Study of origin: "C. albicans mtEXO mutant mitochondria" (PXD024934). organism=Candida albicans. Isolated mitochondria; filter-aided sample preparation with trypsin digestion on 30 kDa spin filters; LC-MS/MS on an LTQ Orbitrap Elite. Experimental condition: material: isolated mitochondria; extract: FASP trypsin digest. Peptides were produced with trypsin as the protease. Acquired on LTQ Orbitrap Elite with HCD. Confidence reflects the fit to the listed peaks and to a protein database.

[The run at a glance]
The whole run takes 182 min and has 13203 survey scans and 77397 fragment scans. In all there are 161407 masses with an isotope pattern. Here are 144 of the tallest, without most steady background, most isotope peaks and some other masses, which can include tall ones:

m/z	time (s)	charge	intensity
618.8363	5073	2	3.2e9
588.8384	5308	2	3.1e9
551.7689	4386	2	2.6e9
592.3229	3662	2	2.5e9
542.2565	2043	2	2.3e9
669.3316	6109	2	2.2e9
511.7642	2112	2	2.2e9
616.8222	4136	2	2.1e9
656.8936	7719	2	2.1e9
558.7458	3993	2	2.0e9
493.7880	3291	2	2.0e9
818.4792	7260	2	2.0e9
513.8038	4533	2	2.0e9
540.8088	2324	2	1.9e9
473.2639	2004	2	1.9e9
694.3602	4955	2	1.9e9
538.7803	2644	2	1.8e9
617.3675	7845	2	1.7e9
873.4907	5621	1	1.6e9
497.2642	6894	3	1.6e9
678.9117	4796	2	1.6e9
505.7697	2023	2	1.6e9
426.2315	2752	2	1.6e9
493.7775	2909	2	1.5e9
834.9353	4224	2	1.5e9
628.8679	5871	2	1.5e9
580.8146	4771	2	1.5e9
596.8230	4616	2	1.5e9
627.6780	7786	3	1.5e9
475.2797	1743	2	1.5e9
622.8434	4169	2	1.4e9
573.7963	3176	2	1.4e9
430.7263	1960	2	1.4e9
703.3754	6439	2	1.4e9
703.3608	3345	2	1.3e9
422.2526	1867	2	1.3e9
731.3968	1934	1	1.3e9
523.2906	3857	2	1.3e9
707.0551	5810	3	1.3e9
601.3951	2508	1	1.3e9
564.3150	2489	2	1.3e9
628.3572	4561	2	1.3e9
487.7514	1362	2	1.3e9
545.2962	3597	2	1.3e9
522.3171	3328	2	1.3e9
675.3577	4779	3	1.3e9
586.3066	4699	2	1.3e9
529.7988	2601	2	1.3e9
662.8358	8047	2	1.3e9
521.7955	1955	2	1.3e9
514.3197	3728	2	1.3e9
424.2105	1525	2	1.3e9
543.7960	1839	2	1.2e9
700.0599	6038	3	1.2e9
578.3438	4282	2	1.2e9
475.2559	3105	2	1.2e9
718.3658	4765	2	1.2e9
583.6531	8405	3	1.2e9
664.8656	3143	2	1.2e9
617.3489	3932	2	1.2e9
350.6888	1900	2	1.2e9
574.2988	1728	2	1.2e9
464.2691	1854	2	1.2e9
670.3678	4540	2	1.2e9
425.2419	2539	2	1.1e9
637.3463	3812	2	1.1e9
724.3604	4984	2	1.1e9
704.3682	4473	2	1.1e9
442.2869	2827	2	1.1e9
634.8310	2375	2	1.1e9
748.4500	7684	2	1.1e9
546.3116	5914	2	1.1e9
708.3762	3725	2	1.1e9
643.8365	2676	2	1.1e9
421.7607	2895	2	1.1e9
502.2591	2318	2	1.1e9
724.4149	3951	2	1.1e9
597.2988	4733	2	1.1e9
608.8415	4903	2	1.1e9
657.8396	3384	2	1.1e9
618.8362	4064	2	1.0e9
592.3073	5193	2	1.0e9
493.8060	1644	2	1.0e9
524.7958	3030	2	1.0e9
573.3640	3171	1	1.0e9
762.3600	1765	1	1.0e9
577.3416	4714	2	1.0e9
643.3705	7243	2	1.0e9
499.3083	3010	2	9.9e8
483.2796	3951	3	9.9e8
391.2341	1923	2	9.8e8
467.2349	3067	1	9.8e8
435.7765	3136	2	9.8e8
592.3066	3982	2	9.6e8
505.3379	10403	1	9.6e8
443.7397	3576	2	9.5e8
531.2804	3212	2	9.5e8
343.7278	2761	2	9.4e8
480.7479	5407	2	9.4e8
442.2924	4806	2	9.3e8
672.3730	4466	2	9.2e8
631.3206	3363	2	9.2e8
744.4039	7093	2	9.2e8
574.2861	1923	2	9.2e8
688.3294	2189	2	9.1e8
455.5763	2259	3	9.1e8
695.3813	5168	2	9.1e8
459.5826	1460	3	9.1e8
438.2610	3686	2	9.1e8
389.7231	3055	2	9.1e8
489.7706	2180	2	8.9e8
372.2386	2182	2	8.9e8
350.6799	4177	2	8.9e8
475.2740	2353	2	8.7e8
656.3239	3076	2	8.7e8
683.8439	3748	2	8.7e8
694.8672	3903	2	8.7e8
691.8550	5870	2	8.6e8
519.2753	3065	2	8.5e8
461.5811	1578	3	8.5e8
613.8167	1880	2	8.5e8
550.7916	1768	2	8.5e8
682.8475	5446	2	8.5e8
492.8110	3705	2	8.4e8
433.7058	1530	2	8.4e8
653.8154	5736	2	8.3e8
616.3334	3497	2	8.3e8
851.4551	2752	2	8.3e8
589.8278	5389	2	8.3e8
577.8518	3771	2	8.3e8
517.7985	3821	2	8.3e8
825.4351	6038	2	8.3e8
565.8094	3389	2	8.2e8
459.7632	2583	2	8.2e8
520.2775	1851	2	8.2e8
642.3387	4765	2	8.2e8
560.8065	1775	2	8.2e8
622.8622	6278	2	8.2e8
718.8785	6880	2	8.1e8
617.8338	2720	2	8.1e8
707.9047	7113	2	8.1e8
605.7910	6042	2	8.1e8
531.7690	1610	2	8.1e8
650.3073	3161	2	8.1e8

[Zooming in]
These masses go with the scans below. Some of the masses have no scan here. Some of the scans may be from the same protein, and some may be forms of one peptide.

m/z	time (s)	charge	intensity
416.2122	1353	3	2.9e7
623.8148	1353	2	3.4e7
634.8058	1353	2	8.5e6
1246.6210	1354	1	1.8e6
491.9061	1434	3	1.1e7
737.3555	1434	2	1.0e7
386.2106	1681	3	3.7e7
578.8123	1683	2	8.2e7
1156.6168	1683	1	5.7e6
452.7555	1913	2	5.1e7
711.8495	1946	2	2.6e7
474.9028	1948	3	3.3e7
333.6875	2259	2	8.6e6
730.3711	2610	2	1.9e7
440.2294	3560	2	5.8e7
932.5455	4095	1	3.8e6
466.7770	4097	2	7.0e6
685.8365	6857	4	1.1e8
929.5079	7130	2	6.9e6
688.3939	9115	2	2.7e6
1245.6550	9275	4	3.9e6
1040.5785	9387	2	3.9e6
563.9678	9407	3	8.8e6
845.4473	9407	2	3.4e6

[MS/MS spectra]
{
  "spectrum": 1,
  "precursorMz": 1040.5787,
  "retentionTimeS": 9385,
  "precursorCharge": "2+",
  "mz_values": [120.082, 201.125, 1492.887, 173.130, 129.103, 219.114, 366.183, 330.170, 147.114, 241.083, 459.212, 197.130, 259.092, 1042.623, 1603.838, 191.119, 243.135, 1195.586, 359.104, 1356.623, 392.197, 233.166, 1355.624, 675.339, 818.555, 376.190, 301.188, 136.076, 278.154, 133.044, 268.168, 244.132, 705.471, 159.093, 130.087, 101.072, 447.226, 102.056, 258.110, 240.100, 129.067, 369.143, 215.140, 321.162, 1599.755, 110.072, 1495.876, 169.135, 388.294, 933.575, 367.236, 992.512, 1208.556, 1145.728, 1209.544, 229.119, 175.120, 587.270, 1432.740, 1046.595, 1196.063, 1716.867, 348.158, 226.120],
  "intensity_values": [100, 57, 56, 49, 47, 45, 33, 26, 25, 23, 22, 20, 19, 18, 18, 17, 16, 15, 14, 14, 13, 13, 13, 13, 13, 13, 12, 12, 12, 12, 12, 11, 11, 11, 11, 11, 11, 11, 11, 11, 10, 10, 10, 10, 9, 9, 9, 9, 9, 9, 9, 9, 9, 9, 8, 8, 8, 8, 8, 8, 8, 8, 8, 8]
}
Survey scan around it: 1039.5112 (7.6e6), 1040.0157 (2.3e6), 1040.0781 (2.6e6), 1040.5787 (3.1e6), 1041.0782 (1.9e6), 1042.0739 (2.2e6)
Top candidate: SLEEQPSYVIDIFGILKK picked at isotope +1 [0.99]
Peak annotations: imm. F 120.08, b2 201.13, y13 1492.89, a2 173.13, y1-H2O 129.10, b3 330.17, y1 147.11, b4 459.21, internal-PSYVID 675.34, y7 818.56, internal-DIF 376.19, imm. Y 136.08, y6 705.47, y1-NH3 130.09, imm. Q 101.07, internal-PSYV 447.23, imm. E 102.06, y3 388.29, y8 933.58, y10 1145.73, b5 587.27, internal-PSY 348.16

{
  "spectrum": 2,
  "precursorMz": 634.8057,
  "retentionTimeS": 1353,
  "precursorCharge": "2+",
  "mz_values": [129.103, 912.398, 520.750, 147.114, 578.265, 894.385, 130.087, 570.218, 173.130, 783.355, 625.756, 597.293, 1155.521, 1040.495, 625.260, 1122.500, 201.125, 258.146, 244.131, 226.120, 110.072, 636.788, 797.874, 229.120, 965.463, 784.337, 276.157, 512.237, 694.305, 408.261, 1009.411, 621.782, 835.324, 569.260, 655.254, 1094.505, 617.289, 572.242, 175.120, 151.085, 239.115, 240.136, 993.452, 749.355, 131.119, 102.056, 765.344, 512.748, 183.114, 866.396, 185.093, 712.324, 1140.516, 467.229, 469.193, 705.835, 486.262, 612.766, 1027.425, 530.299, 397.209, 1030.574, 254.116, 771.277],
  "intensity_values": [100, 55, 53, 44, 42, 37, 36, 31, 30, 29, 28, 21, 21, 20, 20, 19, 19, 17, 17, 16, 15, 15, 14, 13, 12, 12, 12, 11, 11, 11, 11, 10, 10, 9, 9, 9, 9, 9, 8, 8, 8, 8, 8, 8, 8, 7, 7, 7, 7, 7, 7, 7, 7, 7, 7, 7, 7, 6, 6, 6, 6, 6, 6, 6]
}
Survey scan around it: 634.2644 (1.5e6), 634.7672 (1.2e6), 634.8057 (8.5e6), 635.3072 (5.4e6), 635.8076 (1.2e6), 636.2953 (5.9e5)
Top candidate: IDKEADAEVEK, carrying a sodium ion in place of a proton (+21.982 Da) at an undetermined site [0.90]
Peak annotations: y1-H2O 129.10, y8 912.40, y9 2+ 520.75, y1 147.11, y10 2+ 578.27, b8 894.39, y1-NH3 130.09, y7 783.36, y5 597.29, y10 1155.52, y9 1040.50, b10 1122.50, a2 201.13, y2-H2O 258.15, internal-DK 244.13, b2 229.12, a9 965.46, y2 276.16, y9-NH3 2+ 512.24, y6-H2O 694.31, y10-H2O 2+ 569.26, a10 1094.51, b9 993.45, imm. E 102.06, y7-H2O 765.34, a8 866.40, y6 712.32, b4 486.26

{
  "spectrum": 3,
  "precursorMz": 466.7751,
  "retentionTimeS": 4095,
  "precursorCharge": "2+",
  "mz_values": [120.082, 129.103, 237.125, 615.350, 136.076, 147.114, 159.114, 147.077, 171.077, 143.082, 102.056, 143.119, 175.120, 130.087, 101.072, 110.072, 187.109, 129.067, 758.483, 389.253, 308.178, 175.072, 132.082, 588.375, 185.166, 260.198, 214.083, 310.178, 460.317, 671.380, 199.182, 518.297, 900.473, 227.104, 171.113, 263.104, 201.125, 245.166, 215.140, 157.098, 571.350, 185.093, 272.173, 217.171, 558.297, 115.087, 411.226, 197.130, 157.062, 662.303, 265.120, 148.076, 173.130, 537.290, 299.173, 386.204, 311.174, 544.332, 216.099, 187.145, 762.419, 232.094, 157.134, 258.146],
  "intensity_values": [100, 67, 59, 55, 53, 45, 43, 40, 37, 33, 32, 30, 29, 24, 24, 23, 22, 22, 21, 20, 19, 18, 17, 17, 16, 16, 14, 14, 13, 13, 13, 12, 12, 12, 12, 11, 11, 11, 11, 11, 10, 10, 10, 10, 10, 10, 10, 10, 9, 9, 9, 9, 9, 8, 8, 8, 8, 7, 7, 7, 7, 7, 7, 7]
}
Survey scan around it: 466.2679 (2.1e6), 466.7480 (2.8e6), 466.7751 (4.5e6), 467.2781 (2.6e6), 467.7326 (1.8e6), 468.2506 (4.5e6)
Top candidate: SSGIQSLLK [0.99]
Peak annotations: y1-H2O 129.10, y1 147.11, a2 147.08, y1-NH3 130.09, imm. Q 101.07, y7 758.48, b2 175.07, y5 588.38, y2 260.20, b3-H2O 214.08, y4 460.32, y5-NH3 571.35, b2-H2O 157.06, b3 232.09

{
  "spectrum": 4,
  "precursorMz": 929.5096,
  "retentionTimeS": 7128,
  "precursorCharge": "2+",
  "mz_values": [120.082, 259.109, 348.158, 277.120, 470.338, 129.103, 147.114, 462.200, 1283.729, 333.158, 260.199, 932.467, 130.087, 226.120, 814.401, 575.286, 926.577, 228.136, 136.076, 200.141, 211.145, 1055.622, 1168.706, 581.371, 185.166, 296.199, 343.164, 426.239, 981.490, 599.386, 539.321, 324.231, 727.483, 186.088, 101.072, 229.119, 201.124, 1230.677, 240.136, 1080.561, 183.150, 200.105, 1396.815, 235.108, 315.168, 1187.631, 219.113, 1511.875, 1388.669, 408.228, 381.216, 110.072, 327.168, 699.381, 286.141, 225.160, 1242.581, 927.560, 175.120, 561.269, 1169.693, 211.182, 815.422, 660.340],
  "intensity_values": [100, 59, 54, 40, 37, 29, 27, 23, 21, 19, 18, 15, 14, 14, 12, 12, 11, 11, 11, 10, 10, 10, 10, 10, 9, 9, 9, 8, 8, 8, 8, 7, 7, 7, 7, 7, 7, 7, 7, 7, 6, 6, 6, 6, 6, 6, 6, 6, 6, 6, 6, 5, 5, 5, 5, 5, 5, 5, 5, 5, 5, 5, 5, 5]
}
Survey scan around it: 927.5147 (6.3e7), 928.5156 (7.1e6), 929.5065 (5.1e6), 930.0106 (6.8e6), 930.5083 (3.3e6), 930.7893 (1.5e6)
Top candidate: [+42.0106]-SFANIDLEAQKEPLLK [0.99]
Peak annotations: imm. F 120.08, b2-H2O 259.11, b3 348.16, b2 277.12, y4 470.34, y1-H2O 129.10, y1 147.11, b4 462.20, y11 1283.73, internal-FAN 333.16, y2 260.20, y1-NH3 130.09, b5 575.29, y8 926.58, internal-NI 228.14, internal-NI-CO 200.14, internal-PL 211.15, y9 1055.62, y10 1168.71, y5-H2O 581.37, internal-NID 343.16, y5 599.39, internal-PLL 324.23, y6 727.48, internal-AN 186.09, imm. Q 101.07, internal-ID 229.12, internal-ID-CO 201.12, internal-PL-CO 183.15, internal-AQ 200.11, y12 1396.82, internal-FA 219.11, b12 1388.67

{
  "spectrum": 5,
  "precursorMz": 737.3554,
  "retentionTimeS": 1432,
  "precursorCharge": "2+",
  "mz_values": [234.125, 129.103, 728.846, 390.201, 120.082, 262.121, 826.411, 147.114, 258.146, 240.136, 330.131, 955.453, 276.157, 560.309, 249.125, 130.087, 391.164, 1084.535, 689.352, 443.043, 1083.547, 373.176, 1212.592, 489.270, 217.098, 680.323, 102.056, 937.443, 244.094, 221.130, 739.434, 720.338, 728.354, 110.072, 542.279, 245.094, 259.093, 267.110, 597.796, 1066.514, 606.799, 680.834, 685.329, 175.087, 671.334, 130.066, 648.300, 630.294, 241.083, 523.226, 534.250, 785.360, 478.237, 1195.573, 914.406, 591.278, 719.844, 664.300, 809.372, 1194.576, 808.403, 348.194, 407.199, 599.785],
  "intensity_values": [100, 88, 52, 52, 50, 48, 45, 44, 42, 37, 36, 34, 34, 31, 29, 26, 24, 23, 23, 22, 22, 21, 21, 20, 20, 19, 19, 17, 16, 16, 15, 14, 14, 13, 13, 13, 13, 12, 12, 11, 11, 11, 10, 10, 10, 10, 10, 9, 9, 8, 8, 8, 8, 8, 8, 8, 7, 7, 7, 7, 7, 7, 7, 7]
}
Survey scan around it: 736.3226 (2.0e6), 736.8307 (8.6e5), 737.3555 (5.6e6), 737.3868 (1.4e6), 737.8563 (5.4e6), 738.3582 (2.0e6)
Top candidate: NFEKEHEGLNEK [0.99]
Peak annotations: a2 234.13, y1-H2O 129.10, parent-NH3 2+ 728.85, y3 390.20, imm. F 120.08, b2 262.12, y7 826.41, y1 147.11, y2-H2O 258.15, y8 955.45, y2 276.16, y5 560.31, y1-NH3 130.09, b3 391.16, y6 689.35, y9 1083.55, y3-NH3 373.18, y10 1212.59, imm. E 102.06, y8-H2O 937.44, internal-NE 244.09, parent-H2O 2+ 728.35, imm. H 110.07, y9 2+ 542.28, b2-NH3 245.09, internal-EH 267.11, y10-H2O 2+ 597.80, y10 2+ 606.80, y6-H2O 671.33, b5 648.30, b5-H2O 630.29, b9-NH3 2+ 534.25, b6 785.36, y10-NH3 1195.57, b7 914.41, b11 2+ 664.30, y10-H2O 1194.58, y7-H2O 808.40, b10 2+ 599.79

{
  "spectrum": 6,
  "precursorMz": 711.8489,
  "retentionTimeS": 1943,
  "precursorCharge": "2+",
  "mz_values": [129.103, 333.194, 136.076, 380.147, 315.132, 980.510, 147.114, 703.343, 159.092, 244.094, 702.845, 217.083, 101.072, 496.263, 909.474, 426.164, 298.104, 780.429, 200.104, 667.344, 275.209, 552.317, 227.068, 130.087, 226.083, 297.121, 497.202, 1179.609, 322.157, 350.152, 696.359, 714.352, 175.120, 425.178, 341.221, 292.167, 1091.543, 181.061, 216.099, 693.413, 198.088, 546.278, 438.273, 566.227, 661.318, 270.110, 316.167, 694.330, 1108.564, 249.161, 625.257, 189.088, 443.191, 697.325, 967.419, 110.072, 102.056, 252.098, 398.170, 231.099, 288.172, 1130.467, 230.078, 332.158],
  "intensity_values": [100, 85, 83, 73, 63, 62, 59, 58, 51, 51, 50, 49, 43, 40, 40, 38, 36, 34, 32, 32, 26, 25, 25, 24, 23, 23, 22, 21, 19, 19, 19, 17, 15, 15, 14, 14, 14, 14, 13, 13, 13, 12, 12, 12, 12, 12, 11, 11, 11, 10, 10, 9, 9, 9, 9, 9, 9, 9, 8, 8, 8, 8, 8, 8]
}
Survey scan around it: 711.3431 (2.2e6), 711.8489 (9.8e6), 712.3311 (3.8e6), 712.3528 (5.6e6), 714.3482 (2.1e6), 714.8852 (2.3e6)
Top candidate: QDAQAEIDNYKK [0.99]
Peak annotations: y1-H2O 129.10, imm. Y 136.08, b3 315.13, y8 980.51, y1 147.11, parent-NH3 2+ 703.34, b2 244.09, parent-H2O 2+ 702.85, a1 101.07, y7 909.47, b4-NH3 426.16, b3-NH3 298.10, y6 780.43, internal-AQ 200.10, y5 667.34, y2 275.21, y4 552.32, b2-NH3 227.07, y1-NH3 130.09, b2-H2O 226.08, b3-H2O 297.12, b5-NH3 497.20, y10 1179.61, b4-H2O 425.18, internal-YK 292.17, y9-NH3 1091.54, a2 216.10, y9-NH3 2+ 546.28, y3 438.27, y9 1108.56, b6-H2O 625.26, b4 443.19, b9-H2O 967.42, imm. E 102.06, internal-DN 230.08

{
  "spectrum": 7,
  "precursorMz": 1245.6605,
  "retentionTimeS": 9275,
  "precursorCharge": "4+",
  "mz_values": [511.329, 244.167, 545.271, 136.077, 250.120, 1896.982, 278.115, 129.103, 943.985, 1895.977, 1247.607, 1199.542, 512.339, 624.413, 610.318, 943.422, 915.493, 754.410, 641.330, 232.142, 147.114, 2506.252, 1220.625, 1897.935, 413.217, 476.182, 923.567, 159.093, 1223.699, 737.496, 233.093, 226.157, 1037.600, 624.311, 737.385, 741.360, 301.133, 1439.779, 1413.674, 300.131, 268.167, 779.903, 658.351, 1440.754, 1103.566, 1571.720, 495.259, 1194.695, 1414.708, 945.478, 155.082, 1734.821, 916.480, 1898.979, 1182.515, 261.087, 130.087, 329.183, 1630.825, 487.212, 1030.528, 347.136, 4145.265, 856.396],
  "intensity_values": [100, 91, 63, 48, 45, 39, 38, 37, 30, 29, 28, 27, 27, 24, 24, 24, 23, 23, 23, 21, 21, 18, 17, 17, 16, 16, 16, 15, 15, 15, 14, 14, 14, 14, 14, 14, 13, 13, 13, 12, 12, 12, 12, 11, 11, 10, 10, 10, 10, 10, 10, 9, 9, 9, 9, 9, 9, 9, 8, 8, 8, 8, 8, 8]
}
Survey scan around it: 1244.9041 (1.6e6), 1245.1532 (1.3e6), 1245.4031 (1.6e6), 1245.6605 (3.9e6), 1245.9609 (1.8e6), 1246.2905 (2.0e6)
Top candidate: no peptide assigned

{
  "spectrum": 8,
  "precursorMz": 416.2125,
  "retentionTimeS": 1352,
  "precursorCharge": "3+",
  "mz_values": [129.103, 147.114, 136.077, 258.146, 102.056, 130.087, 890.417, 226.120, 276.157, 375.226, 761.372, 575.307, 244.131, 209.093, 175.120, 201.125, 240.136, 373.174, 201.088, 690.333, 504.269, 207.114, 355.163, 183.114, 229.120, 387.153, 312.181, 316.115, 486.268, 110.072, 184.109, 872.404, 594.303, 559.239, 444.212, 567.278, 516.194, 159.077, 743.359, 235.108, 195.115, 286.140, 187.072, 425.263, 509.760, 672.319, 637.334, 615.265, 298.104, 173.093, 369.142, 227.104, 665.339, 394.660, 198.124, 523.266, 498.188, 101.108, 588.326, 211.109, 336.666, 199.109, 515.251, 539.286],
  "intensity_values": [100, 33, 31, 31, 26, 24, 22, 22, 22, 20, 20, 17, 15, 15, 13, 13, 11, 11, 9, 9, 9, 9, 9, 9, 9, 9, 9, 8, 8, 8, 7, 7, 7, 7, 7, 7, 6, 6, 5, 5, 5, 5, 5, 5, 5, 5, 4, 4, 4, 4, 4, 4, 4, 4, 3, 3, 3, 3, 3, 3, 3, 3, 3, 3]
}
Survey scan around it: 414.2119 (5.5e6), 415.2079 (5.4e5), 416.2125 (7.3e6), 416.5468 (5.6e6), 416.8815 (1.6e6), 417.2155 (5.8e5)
Against scan 2, the neutral mass is about 21.98 Da lighter. The peaks in common include that scan's b2, y1 and y2. Shifted by that mass: scan 2's b8 to 872.40, y5 to 575.31, y6 to 690.33, y7 to 761.37, y8 to 890.42.
Top candidate: IDKEADAEVEK [0.99]
Peak annotations: y1-H2O 129.10, y1 147.11, y2-H2O 258.15, imm. E 102.06, y1-NH3 130.09, y8 890.42, y2 276.16, y3 375.23, y7 761.37, y5 575.31, a2 201.13, internal-DKE 373.17, y6 690.33, y4 504.27, internal-DKE-H2O 355.16, b2 229.12, internal-EADA 387.15, internal-EAD 316.12, b8 872.40, internal-DKEA 444.21, y10 2+ 567.28, b7 743.36, y9 2+ 509.76, b6 672.32, internal-EAD-H2O 298.10, imm. K 101.11, b2-H2O 211.11, b6 2+ 336.67, b5-H2O 539.29

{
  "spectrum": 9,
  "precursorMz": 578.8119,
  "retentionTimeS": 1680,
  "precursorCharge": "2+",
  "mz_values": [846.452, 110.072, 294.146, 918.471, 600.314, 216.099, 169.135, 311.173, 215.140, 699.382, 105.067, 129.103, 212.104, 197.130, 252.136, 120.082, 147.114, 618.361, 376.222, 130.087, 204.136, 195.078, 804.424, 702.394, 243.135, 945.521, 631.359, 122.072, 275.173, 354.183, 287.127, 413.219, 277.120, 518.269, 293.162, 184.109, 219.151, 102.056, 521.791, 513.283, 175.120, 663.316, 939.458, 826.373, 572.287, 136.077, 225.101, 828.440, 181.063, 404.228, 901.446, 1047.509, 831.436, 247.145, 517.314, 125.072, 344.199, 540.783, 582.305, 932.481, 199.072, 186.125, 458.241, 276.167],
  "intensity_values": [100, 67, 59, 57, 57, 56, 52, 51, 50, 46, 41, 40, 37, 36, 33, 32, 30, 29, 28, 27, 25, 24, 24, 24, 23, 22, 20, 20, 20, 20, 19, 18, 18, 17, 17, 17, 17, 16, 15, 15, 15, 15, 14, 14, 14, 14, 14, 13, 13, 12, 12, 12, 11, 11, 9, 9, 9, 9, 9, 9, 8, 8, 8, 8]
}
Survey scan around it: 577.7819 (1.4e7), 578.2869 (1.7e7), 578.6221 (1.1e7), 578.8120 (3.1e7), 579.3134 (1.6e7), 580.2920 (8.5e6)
Top candidate: NPVFVSHTAGK [0.99]
Peak annotations: y8 846.45, imm. H 110.07, b3-NH3 294.15, y6 600.31, internal-PV-CO 169.14, b3 311.17, y7 699.38, y1-H2O 129.10, b2 212.10, internal-PV 197.13, imm. F 120.08, y1 147.11, y4 376.22, y1-NH3 130.09, y2 204.14, b2-NH3 195.08, y9 945.52, y3 275.17, b3-H2O 293.16, a2 184.11, internal-VF-CO 219.15, y10 2+ 521.79, y5 513.28, internal-SH 225.10, y8-H2O 828.44, internal-VF 247.15, internal-PVF 344.20, y6-H2O 582.31, y2-H2O 186.13, b4 458.24

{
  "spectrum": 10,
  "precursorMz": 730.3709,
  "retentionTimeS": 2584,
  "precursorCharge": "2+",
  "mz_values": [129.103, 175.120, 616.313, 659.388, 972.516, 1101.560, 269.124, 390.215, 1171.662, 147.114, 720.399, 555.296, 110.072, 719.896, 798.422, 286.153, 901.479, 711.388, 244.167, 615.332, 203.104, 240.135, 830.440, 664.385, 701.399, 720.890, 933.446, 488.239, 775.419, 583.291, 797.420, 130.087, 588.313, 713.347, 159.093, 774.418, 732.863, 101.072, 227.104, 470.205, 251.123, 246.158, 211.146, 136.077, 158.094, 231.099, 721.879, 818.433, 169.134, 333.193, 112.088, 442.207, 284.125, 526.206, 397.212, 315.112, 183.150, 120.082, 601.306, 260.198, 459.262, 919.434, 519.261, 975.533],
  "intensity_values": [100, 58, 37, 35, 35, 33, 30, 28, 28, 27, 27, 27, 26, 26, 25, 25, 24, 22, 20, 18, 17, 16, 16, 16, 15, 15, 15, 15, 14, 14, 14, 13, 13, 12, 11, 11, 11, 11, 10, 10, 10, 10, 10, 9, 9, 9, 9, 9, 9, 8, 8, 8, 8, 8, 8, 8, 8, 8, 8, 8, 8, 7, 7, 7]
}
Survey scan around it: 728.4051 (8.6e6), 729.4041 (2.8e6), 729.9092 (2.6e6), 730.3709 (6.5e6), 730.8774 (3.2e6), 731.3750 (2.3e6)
Top candidate: TEKEAAEIVNEAR [0.90]
Peak annotations: y1 175.12, y9 972.52, y10 1101.56, y8 901.48, y11 2+ 615.33, a2 203.10, y7 830.44, y6 701.40, b4 488.24, y5 588.31, y2 246.16, y1-NH3 158.09, b2 231.10, imm. R-NH3 112.09

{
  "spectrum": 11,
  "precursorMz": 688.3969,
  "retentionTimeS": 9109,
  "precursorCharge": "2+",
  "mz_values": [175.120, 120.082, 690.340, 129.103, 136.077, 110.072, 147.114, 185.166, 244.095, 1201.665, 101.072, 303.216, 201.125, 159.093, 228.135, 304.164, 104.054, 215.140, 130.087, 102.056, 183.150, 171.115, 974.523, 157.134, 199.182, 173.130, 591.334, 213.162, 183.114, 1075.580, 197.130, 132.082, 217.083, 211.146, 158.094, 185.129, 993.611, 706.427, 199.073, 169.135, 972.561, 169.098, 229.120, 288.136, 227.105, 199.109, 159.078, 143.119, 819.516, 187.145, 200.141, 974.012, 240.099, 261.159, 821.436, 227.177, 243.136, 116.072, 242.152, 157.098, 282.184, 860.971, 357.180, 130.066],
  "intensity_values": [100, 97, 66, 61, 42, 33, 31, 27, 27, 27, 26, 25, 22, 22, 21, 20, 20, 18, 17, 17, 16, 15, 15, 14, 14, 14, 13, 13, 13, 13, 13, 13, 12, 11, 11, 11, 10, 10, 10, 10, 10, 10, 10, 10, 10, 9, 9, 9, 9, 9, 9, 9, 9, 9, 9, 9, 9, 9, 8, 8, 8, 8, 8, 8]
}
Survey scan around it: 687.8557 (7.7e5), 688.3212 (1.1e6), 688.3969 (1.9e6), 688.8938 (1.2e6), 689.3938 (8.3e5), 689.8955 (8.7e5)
Top candidate: unassigned

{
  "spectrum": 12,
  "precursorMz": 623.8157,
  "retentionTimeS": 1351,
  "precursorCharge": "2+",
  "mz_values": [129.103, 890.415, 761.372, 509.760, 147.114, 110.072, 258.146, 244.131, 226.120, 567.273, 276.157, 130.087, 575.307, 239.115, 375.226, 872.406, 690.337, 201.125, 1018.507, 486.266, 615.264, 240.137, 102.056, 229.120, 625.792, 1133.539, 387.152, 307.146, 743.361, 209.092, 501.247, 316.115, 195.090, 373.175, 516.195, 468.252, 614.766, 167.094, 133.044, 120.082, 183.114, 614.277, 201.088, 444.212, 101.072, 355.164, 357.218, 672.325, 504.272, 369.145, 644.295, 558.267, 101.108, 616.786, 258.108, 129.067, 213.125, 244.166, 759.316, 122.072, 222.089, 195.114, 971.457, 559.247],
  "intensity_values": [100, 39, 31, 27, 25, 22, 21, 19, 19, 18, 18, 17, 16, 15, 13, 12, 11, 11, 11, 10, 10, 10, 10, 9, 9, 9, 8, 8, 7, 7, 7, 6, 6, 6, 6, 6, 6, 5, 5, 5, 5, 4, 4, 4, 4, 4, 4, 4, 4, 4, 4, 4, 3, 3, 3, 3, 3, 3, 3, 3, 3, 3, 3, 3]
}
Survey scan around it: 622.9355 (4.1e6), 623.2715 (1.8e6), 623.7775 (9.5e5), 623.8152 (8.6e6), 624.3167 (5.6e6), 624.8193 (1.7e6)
The same neutral mass as scan 8, in a different charge state and at about the same time. The peaks in common include scan 8's y3, y4, y5, y6, y7, y8, y9 2+ and y10 2+.
Top candidate: IDKEADAEVEK [0.99]
Peak annotations: y1-H2O 129.10, y8 890.42, y7 761.37, y9 2+ 509.76, y1 147.11, y2-H2O 258.15, internal-DK 244.13, y10 2+ 567.27, y2 276.16, y1-NH3 130.09, y5 575.31, y3 375.23, b8 872.41, y6 690.34, a2 201.13, y9 1018.51, imm. E 102.06, b2 229.12, y10 1133.54, internal-EADA 387.15, b7 743.36, y9-NH3 2+ 501.25, internal-EAD 316.12, internal-DKE 373.18, b4-H2O 468.25, internal-EA 201.09, internal-DKEA 444.21, internal-DKE-H2O 355.16, b3 357.22, b6 672.33, y4 504.27, y10-H2O 2+ 558.27, imm. K 101.11, internal-ADA 258.11

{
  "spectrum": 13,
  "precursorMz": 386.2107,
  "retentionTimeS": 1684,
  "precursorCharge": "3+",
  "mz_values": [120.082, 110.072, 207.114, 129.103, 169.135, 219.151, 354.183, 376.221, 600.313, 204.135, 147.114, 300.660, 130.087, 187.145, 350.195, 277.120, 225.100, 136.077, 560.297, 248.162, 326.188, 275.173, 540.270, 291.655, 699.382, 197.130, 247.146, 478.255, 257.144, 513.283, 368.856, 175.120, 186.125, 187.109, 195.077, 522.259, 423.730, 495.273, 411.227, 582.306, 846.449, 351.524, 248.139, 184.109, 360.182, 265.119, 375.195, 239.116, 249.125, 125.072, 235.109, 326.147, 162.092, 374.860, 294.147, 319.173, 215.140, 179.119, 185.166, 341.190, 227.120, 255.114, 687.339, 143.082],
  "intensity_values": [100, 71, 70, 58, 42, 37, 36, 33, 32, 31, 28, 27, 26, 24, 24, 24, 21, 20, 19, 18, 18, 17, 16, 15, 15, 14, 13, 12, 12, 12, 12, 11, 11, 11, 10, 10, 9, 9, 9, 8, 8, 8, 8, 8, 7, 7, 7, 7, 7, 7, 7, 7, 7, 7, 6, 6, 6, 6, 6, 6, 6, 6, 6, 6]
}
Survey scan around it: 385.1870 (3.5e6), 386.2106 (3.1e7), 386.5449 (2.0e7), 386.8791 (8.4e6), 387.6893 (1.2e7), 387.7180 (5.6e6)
Same neutral mass as scan 9, in a different charge state and at about the same time. The peaks in common include scan 9's y1, y2, y3, y4, y5, y6, y7 and y8.
Top candidate: NPVFVSHTAGK [0.99]
Peak annotations: imm. F 120.08, imm. H 110.07, y1-H2O 129.10, internal-PV-CO 169.14, internal-VF-CO 219.15, y4 376.22, y6 600.31, y2 204.14, y1 147.11, y6 2+ 300.66, y1-NH3 130.09, y7 2+ 350.20, internal-SH 225.10, y3 275.17, y6-H2O 2+ 291.66, y7 699.38, internal-PV 197.13, internal-VF 247.15, y5 2+ 257.14, y5 513.28, y2-H2O 186.13, y2-NH3 187.11, b2-NH3 195.08, y8 2+ 423.73, y5-H2O 495.27, y6-H2O 582.31, y8 846.45, y5-H2O 2+ 248.14, a2 184.11, internal-HT 239.12, internal-SHT 326.15, b3-NH3 294.15, y7-H2O 2+ 341.19

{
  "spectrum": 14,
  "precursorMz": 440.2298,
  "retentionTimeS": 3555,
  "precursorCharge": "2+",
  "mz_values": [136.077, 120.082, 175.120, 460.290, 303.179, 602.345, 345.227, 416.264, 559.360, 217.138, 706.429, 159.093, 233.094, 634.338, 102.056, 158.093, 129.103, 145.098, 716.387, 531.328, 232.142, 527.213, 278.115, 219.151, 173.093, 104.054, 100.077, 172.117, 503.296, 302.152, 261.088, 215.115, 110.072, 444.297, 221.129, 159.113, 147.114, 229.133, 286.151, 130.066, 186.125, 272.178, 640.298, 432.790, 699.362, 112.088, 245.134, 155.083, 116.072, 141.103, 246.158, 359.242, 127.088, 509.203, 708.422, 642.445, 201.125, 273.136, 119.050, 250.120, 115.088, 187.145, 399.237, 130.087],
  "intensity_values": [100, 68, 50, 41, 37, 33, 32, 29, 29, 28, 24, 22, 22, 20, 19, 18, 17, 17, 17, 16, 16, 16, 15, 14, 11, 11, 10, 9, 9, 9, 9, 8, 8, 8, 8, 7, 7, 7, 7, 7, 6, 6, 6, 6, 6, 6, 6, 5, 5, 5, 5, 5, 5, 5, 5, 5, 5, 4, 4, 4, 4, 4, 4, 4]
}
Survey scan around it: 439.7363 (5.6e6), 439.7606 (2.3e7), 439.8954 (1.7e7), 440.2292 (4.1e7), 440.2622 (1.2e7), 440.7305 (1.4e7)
Top candidate: YNWIGAR [0.99]
Peak annotations: imm. Y 136.08, y1 175.12, y3 303.18, y5 602.35, y4 416.26, imm. W 159.09, y1-NH3 158.09, y6 716.39, b2 278.12, b2-NH3 261.09, y2-NH3 229.13, y3-NH3 286.15, y6-NH3 699.36, imm. R-NH3 112.09, y2 246.16, a2 250.12, y4-NH3 399.24
Another precursor seems to contribute: ATFVTLAR, charge 2, m/z 439.76; its peaks: b2 173.09, y3 359.24, y4 460.29, y5 559.36, y6 706.43

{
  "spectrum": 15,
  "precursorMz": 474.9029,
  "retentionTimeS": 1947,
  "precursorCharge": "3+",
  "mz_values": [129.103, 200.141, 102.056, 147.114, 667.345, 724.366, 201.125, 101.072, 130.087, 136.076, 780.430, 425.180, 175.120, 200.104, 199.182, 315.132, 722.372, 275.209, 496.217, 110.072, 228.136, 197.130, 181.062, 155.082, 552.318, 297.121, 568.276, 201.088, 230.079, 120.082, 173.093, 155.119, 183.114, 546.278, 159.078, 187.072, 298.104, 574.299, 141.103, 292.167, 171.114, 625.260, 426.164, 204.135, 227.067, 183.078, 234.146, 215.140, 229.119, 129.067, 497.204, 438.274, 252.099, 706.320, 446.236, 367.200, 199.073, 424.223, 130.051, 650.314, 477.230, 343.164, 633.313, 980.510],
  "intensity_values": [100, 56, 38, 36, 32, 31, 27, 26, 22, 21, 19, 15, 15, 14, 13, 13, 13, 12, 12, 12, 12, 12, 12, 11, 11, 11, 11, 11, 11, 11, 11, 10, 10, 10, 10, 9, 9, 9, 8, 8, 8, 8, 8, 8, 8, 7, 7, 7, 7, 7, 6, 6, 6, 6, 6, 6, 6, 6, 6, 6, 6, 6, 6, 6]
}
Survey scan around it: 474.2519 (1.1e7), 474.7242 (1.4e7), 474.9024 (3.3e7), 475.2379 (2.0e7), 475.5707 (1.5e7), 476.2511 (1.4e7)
Same neutral mass as scan 6, at another charge and at about the same time. The peaks in common include scan 6's b3, y1, y2, y3, y4, y5, y6 and y8.
Top candidate: QDAQAEIDNYKK [0.99]
Peak annotations: y1-H2O 129.10, imm. E 102.06, y1 147.11, y5 667.35, a1 101.07, y1-NH3 130.09, imm. Y 136.08, y6 780.43, b4-H2O 425.18, b3 315.13, y2 275.21, b5-H2O 496.22, y4 552.32, b3-H2O 297.12, y9-NH3 2+ 546.28, b3-NH3 298.10, b6-H2O 625.26, b4-NH3 426.16, b2-NH3 227.07, b5-NH3 497.20, y3 438.27, y7-H2O 2+ 446.24, y5-NH3 650.31, internal-IDN 343.16, y8 980.51

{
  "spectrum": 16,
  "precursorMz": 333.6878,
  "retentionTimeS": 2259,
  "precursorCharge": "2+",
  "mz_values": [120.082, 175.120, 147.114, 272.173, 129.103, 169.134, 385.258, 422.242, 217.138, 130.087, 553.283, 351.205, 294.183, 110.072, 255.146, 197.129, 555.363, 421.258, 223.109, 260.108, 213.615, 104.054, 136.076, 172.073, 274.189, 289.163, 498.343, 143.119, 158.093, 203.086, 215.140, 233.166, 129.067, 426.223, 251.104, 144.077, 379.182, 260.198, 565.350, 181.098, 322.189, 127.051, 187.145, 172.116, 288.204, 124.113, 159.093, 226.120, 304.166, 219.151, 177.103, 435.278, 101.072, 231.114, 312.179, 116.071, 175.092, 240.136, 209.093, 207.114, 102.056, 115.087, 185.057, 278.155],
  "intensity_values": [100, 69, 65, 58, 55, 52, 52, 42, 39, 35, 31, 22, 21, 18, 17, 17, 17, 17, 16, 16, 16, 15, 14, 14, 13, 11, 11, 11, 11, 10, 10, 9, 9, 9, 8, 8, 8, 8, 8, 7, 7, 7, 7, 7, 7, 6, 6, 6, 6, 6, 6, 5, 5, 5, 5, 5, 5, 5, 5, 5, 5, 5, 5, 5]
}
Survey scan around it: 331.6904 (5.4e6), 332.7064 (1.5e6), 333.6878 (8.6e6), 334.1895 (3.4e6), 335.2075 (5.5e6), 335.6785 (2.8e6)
Top candidate: no peptide assigned

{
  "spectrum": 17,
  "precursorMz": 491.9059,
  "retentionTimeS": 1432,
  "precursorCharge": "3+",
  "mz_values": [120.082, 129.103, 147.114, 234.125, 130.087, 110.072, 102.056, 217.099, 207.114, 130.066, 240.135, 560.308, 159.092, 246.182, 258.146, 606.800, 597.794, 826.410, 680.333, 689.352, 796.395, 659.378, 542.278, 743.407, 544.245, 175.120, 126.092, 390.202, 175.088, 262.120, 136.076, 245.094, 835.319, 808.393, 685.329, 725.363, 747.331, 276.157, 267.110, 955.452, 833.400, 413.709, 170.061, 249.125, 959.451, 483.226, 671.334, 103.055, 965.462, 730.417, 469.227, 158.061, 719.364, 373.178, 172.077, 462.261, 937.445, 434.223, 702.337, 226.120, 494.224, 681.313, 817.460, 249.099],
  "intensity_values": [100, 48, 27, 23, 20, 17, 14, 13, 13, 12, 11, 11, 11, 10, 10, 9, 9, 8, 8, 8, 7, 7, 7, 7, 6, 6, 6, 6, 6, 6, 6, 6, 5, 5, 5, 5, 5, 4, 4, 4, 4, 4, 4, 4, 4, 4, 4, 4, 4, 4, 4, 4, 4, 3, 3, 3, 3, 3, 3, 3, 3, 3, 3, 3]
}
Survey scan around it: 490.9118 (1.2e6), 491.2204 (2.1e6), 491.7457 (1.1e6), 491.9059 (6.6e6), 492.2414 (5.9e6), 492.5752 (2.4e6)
Same neutral mass as scan 5, in a different charge state and at about the same time. Shared peaks include scan 5's y2, y3, y5, y6, y7, y8, y9 2+ and y10 2+.
Top candidate: NFEKEHEGLNEK [0.99]
Peak annotations: imm. F 120.08, y1-H2O 129.10, y1 147.11, a2 234.13, y1-NH3 130.09, imm. H 110.07, imm. E 102.06, y5 560.31, y2-H2O 258.15, y10 2+ 606.80, y10-H2O 2+ 597.79, y7 826.41, y11 2+ 680.33, y6 689.35, y9 2+ 542.28, y3 390.20, b2 262.12, b2-NH3 245.09, y7-H2O 808.39, y2 276.16, internal-EH 267.11, y8 955.45, y7 2+ 413.71, y6-H2O 671.33, y8-H2O 2+ 469.23, y8-H2O 937.45, internal-EH-H2O 249.10

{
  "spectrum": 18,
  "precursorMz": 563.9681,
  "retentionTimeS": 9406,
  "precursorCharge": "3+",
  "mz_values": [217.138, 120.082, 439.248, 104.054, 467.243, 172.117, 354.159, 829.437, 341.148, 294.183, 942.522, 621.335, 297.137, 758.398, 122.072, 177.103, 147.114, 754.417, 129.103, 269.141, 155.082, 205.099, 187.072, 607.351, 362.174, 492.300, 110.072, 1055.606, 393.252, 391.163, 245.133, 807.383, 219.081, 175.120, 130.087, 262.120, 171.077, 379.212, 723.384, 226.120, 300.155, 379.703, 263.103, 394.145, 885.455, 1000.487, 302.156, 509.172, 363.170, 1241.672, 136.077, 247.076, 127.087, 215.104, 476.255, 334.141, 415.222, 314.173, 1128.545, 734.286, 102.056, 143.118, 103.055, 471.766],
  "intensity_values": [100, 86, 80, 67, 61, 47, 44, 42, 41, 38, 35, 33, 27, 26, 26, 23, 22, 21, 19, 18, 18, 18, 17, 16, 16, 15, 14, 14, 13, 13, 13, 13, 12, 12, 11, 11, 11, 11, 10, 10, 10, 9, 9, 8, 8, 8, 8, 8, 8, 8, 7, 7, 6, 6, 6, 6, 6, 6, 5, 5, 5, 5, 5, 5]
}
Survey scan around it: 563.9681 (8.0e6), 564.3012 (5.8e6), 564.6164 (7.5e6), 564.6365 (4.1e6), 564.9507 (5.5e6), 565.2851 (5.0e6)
Top candidate: MLGFGEILAHEIGFR [0.99]
Peak annotations: a2 217.14, imm. F 120.08, imm. M 104.05, y7 829.44, y8 942.52, y5 621.34, y6 758.40, y4 492.30, imm. H 110.07, y9 1055.61, internal-GFGE 391.16, b2 245.13, y1 175.12, internal-GFG 262.12, y3 379.21, y13 2+ 723.38, internal-GEI 300.16, y6 2+ 379.70, b3 302.16, y11 1241.67, internal-FGE 334.14, y7 2+ 415.22, imm. E 102.06, y8 2+ 471.77

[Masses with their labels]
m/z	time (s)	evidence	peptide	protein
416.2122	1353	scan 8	IDKEADAEVEK	VMA10
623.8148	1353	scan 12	IDKEADAEVEK	VMA10
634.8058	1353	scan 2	IDKEADAEVEK, carrying a sodium ion in place of a proton (+21.982 Da) at an undetermined site	VMA10
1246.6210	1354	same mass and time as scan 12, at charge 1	IDKEADAEVEK	VMA10
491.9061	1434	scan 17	NFEKEHEGLNEK	VMA10
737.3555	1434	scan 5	NFEKEHEGLNEK	VMA10
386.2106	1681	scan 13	NPVFVSHTAGK	RPS5
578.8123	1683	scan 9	NPVFVSHTAGK	RPS5
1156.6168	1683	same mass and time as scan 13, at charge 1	NPVFVSHTAGK	RPS5
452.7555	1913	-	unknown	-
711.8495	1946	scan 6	QDAQAEIDNYKK	VMA10
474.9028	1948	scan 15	QDAQAEIDNYKK	VMA10
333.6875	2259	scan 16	unknown	-
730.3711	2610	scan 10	TEKEAAEIVNEAR	VMA10
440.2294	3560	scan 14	YNWIGAR	MIM1
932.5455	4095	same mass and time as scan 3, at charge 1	SSGIQSLLK	VMA10
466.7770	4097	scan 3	SSGIQSLLK	VMA10
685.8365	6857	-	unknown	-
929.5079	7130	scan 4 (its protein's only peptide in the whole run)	[+42.0106]-SFANIDLEAQKEPLLK	VAM3 (rests on one peptide)
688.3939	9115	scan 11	unknown	-
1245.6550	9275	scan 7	unknown	-
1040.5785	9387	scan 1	SLEEQPSYVIDIFGILKK picked at isotope +1	MIM1
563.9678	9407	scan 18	MLGFGEILAHEIGFR	MIM1
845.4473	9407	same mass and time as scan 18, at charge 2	MLGFGEILAHEIGFR	MIM1

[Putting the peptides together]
- Scans 1, 14 and 18: 3 peptides of Mim1p (MIM1, A0A1D8PSS3). These scans cover residues 58-75 and 89-110 of its 129 residues.
- Scans 2, 3, 5, 6, 8, 10, 12, 15 and 17: 5 peptides of V-type proton ATPase subunit G (VMA10, Q59U85). These scans cover residues 2-23, 35-46 and 54-76 of its 113 residues.